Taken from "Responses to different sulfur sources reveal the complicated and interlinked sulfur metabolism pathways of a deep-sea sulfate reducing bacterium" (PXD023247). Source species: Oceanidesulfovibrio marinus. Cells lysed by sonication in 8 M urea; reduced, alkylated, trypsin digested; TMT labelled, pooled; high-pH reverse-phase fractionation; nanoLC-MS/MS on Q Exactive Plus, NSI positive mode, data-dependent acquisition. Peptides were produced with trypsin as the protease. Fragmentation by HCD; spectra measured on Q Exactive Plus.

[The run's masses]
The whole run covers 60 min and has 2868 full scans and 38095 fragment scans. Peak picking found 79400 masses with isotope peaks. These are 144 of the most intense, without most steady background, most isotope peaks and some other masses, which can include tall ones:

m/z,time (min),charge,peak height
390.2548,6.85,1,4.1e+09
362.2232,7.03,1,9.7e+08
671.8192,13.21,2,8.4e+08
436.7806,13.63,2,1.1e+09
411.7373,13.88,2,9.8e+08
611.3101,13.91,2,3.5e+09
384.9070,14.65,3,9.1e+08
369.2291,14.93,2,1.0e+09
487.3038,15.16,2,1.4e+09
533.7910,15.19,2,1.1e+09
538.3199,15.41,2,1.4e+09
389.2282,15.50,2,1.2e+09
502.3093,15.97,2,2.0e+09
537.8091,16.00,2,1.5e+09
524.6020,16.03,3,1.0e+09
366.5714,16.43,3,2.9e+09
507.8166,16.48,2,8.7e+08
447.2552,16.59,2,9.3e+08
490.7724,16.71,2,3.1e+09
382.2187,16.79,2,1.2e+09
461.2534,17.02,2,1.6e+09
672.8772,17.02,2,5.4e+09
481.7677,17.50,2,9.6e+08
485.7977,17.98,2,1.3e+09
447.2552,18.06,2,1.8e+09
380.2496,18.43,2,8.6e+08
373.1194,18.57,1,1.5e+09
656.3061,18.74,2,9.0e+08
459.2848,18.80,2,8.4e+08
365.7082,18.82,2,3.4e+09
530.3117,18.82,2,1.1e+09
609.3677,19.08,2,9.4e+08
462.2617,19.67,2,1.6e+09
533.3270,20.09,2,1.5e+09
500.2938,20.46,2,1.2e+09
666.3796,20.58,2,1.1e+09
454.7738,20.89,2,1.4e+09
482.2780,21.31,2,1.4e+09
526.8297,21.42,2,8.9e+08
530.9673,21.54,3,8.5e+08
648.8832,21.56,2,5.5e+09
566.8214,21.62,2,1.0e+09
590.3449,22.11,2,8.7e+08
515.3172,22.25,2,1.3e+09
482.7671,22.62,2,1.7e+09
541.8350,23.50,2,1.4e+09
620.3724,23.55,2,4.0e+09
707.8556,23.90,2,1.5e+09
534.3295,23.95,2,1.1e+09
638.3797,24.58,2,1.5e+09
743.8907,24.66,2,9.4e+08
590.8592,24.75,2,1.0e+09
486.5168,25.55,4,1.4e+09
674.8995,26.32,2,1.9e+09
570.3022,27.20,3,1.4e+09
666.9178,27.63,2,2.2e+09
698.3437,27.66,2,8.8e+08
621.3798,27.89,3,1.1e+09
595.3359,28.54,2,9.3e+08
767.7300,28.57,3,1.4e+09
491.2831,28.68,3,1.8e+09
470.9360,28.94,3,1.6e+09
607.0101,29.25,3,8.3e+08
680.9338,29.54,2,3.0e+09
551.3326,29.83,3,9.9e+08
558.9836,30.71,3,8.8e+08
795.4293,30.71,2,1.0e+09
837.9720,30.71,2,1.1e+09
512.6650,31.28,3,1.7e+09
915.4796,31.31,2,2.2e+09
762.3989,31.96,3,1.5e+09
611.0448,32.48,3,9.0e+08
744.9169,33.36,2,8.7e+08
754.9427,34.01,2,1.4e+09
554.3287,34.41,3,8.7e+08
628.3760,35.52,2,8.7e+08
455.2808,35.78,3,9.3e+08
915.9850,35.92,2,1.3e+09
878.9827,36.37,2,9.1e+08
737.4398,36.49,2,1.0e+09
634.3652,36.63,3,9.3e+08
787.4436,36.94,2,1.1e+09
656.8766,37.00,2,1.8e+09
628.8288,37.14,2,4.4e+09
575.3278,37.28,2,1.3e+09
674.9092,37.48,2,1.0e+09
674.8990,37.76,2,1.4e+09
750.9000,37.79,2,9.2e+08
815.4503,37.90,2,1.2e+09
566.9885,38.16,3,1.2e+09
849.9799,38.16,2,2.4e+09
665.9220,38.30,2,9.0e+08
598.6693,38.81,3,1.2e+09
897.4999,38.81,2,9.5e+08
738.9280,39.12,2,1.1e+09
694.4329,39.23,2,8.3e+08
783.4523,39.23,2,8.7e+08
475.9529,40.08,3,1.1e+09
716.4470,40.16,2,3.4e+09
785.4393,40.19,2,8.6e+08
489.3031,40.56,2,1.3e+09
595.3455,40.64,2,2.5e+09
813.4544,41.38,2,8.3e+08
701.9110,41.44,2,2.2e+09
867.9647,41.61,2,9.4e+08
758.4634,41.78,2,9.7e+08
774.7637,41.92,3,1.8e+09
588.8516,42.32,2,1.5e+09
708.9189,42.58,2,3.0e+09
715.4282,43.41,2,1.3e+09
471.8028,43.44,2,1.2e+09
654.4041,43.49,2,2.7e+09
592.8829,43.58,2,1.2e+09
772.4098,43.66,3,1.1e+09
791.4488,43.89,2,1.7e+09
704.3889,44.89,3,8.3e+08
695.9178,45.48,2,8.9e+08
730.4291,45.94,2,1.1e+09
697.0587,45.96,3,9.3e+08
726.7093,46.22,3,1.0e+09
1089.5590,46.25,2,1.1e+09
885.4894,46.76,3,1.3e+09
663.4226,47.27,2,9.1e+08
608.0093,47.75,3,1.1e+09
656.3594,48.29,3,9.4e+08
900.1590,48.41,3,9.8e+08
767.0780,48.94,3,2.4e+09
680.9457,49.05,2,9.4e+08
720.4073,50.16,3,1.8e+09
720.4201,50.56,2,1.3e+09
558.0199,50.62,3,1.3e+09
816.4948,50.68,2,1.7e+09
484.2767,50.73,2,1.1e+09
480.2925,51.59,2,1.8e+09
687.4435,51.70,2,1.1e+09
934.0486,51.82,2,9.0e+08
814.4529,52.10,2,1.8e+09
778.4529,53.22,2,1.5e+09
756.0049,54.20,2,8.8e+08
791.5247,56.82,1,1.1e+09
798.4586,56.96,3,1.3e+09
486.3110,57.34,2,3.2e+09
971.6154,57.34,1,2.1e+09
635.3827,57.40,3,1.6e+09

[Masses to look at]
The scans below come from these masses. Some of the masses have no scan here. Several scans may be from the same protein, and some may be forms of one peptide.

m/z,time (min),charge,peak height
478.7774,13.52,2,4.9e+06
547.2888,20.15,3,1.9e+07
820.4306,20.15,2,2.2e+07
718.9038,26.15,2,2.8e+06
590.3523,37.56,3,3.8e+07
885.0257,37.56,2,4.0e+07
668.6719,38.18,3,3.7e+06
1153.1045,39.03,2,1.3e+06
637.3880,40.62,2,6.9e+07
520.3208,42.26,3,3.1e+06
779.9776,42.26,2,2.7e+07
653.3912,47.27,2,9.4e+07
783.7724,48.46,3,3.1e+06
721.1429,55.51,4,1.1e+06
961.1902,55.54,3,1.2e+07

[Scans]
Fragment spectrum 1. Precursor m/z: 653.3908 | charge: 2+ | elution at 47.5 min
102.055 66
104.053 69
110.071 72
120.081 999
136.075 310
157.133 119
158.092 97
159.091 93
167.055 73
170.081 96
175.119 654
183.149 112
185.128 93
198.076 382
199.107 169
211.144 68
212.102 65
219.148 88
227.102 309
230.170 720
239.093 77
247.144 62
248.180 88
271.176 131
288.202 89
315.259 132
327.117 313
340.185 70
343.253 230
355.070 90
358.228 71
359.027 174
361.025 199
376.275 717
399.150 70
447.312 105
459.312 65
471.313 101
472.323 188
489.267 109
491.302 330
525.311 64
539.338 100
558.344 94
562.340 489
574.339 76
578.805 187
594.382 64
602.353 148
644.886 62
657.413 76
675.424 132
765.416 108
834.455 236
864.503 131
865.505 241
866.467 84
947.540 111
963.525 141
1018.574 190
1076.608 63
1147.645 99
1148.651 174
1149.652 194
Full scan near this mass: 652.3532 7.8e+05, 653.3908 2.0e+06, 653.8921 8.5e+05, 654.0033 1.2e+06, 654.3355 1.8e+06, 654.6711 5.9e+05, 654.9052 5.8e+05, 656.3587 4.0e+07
Possible sequences:
1) [TMT6plex]-LQSFELALR, high
Ion assignments:
102.055 immonium E
120.081 immonium F
158.092 y1-NH3
175.119 y1
230.170 cleaved tag
271.176 y2-NH3
288.202 y2
315.259 a1
343.253 b1
471.313 b2
472.323 y4
558.344 b3
834.455 b5
947.540 b6
963.525 y8
1018.574 b7

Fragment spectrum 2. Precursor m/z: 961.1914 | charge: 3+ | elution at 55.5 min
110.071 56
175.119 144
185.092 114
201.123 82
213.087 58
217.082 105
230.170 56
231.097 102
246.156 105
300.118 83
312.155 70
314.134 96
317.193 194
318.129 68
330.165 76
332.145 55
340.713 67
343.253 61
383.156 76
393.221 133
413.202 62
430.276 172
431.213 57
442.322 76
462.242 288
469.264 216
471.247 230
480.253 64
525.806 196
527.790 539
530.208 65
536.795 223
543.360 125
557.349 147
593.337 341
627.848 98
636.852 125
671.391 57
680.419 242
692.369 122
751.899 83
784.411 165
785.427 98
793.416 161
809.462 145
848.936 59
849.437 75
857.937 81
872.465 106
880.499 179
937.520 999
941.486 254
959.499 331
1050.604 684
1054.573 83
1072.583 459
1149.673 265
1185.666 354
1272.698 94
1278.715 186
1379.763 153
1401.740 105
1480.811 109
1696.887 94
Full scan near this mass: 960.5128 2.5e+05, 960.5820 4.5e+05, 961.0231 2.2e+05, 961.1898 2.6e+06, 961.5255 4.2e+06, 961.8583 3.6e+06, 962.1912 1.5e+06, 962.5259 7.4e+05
Possible sequences:
1) [TMT6plex]-LVDNGGSSILSETTEVIGAEHLLAAR, high
Ion assignments:
110.071 immonium H
175.119 y1
201.123 internal SI
213.087 internal ET-H2O
217.082 internal SE
230.170 cleaved tag
231.097 internal ET
246.156 y2
300.118 internal SET-H2O
312.155 internal LSE-H2O
314.134 internal ETT-H2O
317.193 y3
318.129 internal SET
330.165 internal LSE
332.145 internal ETT
340.713 y6++
343.253 b1
430.276 y4
431.213 internal LSET
442.322 b2
469.264 y9++
525.806 y10++
543.360 y5
557.349 b3
671.391 b4
680.419 y6
785.427 b6
809.462 y7
872.465 b7
880.499 y8
937.520 y9
941.486 b8-H2O
959.499 b8
1050.604 y10
1054.573 b9-H2O
1072.583 b9
1149.673 y11
1185.666 b10
1272.698 b11
1278.715 y12
1379.763 y13
1401.740 b12
1480.811 y14
1696.887 y16

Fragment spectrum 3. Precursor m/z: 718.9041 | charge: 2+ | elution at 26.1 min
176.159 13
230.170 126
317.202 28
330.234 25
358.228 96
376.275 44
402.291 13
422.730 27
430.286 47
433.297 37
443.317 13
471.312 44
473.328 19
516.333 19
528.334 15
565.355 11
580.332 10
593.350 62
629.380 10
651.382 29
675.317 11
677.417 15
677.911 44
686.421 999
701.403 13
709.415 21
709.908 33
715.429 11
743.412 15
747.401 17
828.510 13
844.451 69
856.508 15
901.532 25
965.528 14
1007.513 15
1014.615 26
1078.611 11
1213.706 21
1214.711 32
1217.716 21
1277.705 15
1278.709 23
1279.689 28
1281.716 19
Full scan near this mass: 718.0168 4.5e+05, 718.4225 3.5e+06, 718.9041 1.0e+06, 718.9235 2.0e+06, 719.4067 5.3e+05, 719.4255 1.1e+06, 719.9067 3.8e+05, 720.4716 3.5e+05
Possible sequences:
1) [TMT6plex]-SIYPPNC[Carbamidomethyl]K[TMT6plex], high
Ion assignments:
230.170 cleaved tag
317.202 b1
376.275 y1
402.291 a2
422.730 y5++
430.286 b2
565.355 a3
593.350 b3
747.401 y4
844.451 y5
1007.513 y6

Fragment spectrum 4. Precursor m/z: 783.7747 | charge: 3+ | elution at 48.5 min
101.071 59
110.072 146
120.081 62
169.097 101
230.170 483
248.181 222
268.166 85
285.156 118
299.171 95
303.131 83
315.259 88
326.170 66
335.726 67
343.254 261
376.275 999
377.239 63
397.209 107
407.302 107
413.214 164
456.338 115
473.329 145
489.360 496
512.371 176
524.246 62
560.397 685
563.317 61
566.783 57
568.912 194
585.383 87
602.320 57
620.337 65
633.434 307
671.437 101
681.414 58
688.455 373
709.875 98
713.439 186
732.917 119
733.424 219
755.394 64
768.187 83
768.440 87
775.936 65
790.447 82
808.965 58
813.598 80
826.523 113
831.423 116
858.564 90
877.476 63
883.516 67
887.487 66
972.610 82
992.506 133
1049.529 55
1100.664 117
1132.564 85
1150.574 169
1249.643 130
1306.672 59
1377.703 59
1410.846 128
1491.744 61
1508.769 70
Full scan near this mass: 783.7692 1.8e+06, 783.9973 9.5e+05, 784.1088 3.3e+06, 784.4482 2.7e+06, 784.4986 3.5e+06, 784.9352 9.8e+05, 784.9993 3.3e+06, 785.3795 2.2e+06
Possible sequences: no confident match

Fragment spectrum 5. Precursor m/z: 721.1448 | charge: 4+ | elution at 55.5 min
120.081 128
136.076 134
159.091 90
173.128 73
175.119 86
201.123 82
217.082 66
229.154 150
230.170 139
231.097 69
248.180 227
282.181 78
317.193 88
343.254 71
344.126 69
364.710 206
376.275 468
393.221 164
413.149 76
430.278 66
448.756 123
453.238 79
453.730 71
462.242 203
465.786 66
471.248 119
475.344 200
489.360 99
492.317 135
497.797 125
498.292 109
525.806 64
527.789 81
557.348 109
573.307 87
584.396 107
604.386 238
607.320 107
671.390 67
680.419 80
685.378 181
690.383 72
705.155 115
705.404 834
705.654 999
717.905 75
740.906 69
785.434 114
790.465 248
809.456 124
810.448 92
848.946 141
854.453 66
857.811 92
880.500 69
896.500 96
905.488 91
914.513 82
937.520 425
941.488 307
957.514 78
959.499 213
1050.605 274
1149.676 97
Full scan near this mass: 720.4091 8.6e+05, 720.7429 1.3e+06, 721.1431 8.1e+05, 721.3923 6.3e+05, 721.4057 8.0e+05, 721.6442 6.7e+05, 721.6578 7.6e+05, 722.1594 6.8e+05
Same neutral mass as scan 2, at another charge and at about the same time. Recurring here: scan 2's y4, y6, y7, y8, y9, y10, y10++ and y11.
Possible sequences:
1) [TMT6plex]-LVDNGGSSILSETTEVIGAEHLLAAR, high
Ion assignments:
175.119 y1
230.170 cleaved tag
317.193 y3
343.254 b1
430.278 y4
525.806 y10++
557.348 b3
671.390 b4
680.419 y6
690.383 y13++
740.906 y14++
785.434 b6
809.456 y7
848.946 y16++
854.453 b7-H2O
880.500 y8
905.488 y17++
937.520 y9
941.488 b8-H2O
959.499 b8
1050.605 y10
1149.676 y11

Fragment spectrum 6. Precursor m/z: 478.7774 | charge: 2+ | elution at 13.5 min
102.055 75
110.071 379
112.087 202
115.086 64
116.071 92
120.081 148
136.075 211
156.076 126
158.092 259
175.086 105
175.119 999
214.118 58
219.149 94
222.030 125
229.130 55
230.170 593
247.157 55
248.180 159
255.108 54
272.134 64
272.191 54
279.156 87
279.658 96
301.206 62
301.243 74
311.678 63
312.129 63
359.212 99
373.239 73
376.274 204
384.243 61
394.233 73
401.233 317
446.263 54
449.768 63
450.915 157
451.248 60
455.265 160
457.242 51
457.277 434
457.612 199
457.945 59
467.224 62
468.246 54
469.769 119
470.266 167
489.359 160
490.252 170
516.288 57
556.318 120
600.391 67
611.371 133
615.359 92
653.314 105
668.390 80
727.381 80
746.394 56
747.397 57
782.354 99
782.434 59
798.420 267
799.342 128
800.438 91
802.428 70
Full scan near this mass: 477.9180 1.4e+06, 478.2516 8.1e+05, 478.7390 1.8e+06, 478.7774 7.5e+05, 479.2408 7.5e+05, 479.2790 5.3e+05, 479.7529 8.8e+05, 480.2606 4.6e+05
Possible sequences:
1) [TMT6plex]-GNPLGNR, fairly high
Ion assignments:
112.087 immonium R-NH3
158.092 y1-NH3
175.119 y1
230.170 cleaved tag
272.134 y2-NH3
373.239 a2
401.233 b2
469.769 prec-H2O++
470.266 prec-NH3++
556.318 y5
611.371 b4
668.390 b5
782.434 b6

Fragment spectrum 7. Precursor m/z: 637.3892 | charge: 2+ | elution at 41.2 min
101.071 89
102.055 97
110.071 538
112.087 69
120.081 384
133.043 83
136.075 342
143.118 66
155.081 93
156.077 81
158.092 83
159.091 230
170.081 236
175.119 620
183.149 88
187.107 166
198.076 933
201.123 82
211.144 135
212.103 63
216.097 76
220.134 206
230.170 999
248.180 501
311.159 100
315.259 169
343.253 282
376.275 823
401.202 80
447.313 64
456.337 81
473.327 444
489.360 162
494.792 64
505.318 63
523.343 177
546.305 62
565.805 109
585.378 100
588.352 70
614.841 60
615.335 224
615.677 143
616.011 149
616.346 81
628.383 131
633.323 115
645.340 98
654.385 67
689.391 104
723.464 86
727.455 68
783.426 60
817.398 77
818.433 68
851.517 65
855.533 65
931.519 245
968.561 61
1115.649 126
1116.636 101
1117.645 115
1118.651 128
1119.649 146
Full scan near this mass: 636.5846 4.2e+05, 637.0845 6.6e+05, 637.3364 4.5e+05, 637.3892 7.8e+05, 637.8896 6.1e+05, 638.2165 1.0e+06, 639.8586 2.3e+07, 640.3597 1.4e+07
Possible sequences:
1) [TMT6plex]-ILEAATASLR, high
Ion assignments:
102.055 immonium E
112.087 immonium R-NH3
158.092 y1-NH3
175.119 y1
230.170 cleaved tag
315.259 a1
343.253 b1
456.337 b2
585.378 b3
628.383 prec-H2O++
689.391 y7
727.455 b5
818.433 y8
931.519 y9
968.561 b8-H2O

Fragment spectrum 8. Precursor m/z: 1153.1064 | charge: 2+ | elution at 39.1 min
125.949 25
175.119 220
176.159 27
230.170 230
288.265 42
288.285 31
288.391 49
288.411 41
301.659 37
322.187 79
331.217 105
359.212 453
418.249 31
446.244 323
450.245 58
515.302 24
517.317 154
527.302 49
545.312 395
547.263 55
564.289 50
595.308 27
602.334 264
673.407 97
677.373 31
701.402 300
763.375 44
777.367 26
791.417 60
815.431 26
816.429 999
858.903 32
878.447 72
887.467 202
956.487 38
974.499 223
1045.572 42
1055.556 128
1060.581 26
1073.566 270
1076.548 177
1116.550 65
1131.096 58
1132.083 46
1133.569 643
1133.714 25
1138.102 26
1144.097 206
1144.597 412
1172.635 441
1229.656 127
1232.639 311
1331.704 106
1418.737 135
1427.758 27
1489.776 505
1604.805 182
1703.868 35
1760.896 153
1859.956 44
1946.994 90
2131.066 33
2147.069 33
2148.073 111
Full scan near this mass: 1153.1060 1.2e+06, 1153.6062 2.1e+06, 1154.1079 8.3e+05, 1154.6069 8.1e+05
Possible sequences:
1) [TMT6plex]-ESVGVDASVVGPTSNLNQFR, high
Ion assignments:
175.119 y1
230.170 cleaved tag
322.187 y2
331.217 a1
359.212 b1
418.249 a2
446.244 b2
450.245 y3
517.317 a3
527.302 b3-H2O
545.312 b3
547.263 y4-NH3
564.289 y4
602.334 b4
673.407 a5
677.373 y5
701.402 b5
791.417 y6
816.429 b6
878.447 y7
887.467 b7
956.487 b8-H2O
974.499 b8
1045.572 a9
1055.556 b9-H2O
1073.566 b9
1076.548 y9
1116.550 y10-NH3
1133.569 y10
1144.097 prec-H2O++
1144.597 prec-NH3++
1172.635 b10
1229.656 b11
1232.639 y11
1331.704 y12
1418.737 y13
1427.758 b13
1489.776 y14
1604.805 y15
1703.868 y16
1760.896 y17
1859.956 y18
1946.994 y19

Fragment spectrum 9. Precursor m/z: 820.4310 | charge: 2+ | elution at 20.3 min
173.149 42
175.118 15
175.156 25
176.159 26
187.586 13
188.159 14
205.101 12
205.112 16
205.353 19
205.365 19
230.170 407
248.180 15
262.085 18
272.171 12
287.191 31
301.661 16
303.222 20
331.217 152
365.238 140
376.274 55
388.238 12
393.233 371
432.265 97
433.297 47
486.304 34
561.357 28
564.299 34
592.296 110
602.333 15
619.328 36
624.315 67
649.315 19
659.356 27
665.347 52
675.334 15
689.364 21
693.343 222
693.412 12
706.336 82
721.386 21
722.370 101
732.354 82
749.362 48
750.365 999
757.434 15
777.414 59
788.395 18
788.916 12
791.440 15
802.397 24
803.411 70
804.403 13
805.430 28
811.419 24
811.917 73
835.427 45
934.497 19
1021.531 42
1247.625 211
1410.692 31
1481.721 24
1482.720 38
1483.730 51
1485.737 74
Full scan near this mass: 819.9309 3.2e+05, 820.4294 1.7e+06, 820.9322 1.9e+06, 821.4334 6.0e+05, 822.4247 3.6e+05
Possible sequences:
1) [TMT6plex]-YPESVNC[Carbamidomethyl]QGK[TMT6plex], high
Ion assignments:
230.170 cleaved tag
365.238 a1
376.274 y1
393.233 b1
433.297 y2
561.357 y3
619.328 b3
624.315 y9++
721.386 y4
805.430 b5
811.419 prec-H2O++
811.917 prec-NH3++
835.427 y5
934.497 y6
1021.531 y7
1247.625 y9

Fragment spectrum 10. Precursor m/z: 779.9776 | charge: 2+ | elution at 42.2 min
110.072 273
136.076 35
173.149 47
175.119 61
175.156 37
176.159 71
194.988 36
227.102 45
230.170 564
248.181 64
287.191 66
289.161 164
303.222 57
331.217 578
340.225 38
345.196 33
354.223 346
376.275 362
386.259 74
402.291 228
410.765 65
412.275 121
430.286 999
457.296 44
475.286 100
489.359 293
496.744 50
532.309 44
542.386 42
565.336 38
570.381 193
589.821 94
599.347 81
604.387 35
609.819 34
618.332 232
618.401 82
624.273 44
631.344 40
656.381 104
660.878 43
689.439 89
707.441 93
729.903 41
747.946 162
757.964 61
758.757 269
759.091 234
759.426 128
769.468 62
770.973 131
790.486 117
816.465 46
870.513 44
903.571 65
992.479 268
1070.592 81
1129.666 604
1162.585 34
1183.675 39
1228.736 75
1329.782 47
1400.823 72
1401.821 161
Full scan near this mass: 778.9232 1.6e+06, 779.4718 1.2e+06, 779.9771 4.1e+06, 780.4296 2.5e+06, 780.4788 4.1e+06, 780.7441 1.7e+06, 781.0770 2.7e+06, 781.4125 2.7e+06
Possible sequences:
1) [TMT6plex]-TVPELTAELK[TMT6plex], high
Ion assignments:
227.102 internal PE
230.170 cleaved tag
303.222 a1
331.217 b1
376.275 y1
402.291 a2
412.275 b2-H2O
430.286 b2
489.359 y2
565.336 y8++
618.401 y3
656.381 b4
689.439 y4
769.468 b5
770.973 prec-H2O++
790.486 y5
870.513 b6
903.571 y6
1070.592 b8
1129.666 y8
1183.675 b9
1228.736 y9
Likely also present: [TMT6plex]-GLGIHIENDGLPGTLYGDGGR [z=3] - y1 175.119, y3 289.161, b3 457.296, b4 570.381, y6 624.273, b5 707.441, y10 992.479, y12 1162.585

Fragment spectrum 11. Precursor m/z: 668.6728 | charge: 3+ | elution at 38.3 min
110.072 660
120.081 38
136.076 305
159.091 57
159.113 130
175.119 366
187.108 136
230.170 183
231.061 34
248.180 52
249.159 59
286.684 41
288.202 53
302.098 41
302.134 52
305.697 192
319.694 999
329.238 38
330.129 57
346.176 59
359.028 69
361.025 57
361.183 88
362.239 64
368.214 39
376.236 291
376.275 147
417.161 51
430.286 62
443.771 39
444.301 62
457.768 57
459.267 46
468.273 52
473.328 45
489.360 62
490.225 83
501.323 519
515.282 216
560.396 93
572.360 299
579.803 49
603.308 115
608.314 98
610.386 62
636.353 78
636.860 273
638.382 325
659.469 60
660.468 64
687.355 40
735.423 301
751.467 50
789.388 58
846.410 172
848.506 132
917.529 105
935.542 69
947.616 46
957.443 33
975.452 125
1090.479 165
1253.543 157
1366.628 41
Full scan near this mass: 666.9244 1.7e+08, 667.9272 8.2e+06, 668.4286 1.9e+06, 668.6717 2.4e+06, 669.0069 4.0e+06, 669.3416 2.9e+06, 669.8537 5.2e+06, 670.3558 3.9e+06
Possible sequences:
1) [TMT6plex]-VTAHLYDEGWLEADR, high
Ion assignments:
110.072 immonium H
136.076 immonium Y
159.091 immonium W
175.119 y1
230.170 cleaved tag
302.098 internal DEG
319.694 b4++
329.238 b1
361.183 y3
376.236 b5++
430.286 b2
457.768 b6++
473.328 a3
490.225 y4
501.323 b3
515.282 b7++
579.803 b8++
603.308 y5
608.314 b9++
610.386 a4
638.382 b4
751.467 b5
789.388 y6
846.410 y7
957.443 y8-H2O
975.452 y8
1090.479 y9
1253.543 y10
1366.628 y11

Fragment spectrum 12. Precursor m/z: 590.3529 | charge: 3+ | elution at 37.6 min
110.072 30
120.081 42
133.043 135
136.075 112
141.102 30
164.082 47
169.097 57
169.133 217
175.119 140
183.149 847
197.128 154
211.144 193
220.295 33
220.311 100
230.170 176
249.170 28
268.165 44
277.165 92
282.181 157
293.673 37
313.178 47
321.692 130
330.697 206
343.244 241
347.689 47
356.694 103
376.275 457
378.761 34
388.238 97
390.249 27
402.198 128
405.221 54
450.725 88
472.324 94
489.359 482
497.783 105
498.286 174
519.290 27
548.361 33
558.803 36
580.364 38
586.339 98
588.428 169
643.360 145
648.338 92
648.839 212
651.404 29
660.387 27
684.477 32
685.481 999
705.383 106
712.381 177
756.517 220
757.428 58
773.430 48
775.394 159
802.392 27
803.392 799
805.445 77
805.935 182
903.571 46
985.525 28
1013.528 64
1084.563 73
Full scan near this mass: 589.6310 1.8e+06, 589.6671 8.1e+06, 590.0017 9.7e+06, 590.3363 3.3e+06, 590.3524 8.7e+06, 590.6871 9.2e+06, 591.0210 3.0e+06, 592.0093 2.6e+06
Possible sequences:
1) [TMT6plex]-GTPTGC[Carbamidomethyl]PIAPVIK[TMT6plex], high
Ion assignments:
133.043 immonium C(cam)
141.102 internal AP-CO
169.097 internal AP
169.133 internal PV-CO
183.149 internal PI-CO
197.128 internal PV
211.144 internal PI
230.170 cleaved tag
268.165 internal APV
282.181 internal PIA
343.244 y4++
376.275 y1
378.761 y5++
388.238 b2
489.359 y2
586.339 b4
588.428 y3
643.360 b5
685.481 y4
756.517 y5
775.394 a6
803.392 b6
1013.528 b8
1084.563 b9

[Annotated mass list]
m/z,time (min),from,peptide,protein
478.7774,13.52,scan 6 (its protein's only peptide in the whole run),[TMT6plex]-GNPLGNR,Dinitrogenase iron-molybdenum cofactor biosynthesis domain-containing protein (A0A6P1ZC22) (rests on one peptide)
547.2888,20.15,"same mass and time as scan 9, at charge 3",[TMT6plex]-YPESVNC[Carbamidomethyl]QGK[TMT6plex],Gfo/Idh/MocA family oxidoreductase (A0ABX6NBW3)
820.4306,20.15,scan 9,[TMT6plex]-YPESVNC[Carbamidomethyl]QGK[TMT6plex],Gfo/Idh/MocA family oxidoreductase (A0ABX6NBW3)
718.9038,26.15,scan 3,[TMT6plex]-SIYPPNC[Carbamidomethyl]K[TMT6plex],Pyruvoyl-dependent arginine decarboxylase AaxB (A0A6P1ZHC0)
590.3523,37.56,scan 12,[TMT6plex]-GTPTGC[Carbamidomethyl]PIAPVIK[TMT6plex],Altronate dehydratase (A0ABX6NMA0)
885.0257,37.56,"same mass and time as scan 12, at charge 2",[TMT6plex]-GTPTGC[Carbamidomethyl]PIAPVIK[TMT6plex],Altronate dehydratase (A0ABX6NMA0)
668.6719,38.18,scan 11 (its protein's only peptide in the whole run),[TMT6plex]-VTAHLYDEGWLEADR,glpA (rests on one peptide)
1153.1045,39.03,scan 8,[TMT6plex]-ESVGVDASVVGPTSNLNQFR,Uncharacterized protein (A0A6P1ZH86)
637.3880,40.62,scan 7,[TMT6plex]-ILEAATASLR,Gfo/Idh/MocA family oxidoreductase (A0ABX6NBW3)
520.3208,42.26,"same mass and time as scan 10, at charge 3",[TMT6plex]-TVPELTAELK[TMT6plex],Uncharacterized protein (A0A6P1ZH86)
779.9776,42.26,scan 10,[TMT6plex]-TVPELTAELK[TMT6plex],Uncharacterized protein (A0A6P1ZH86)
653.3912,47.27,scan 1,[TMT6plex]-LQSFELALR,Pyruvoyl-dependent arginine decarboxylase AaxB (A0A6P1ZHC0)
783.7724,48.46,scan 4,unassigned,-
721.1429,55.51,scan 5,[TMT6plex]-LVDNGGSSILSETTEVIGAEHLLAAR,Altronate dehydratase (A0ABX6NMA0)
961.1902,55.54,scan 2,[TMT6plex]-LVDNGGSSILSETTEVIGAEHLLAAR,Altronate dehydratase (A0ABX6NMA0)

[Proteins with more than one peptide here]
- Scans 1 and 3: 2 peptides of Pyruvoyl-dependent arginine decarboxylase AaxB (DQK91_08280, A0A6P1ZHC0). These scans cover residues 23-31 and 45-52 of its 183 residues.
- Scans 2, 5 and 12: 2 peptides of Altronate dehydratase (E8L03_20630, A0ABX6NMA0). These scans cover residues 173-198 and 306-318 of its 386 residues.
- Scans 7 and 9: 2 peptides of Gfo/Idh/MocA family oxidoreductase (E8L03_01795, A0ABX6NBW3). These scans cover residues 182-191 and 318-327 of its 346 residues.
- Scans 8 and 10: 2 peptides of Uncharacterized protein (DQK91_16265, A0A6P1ZH86). These scans cover residues 128-137 and 335-354 of its 793 residues.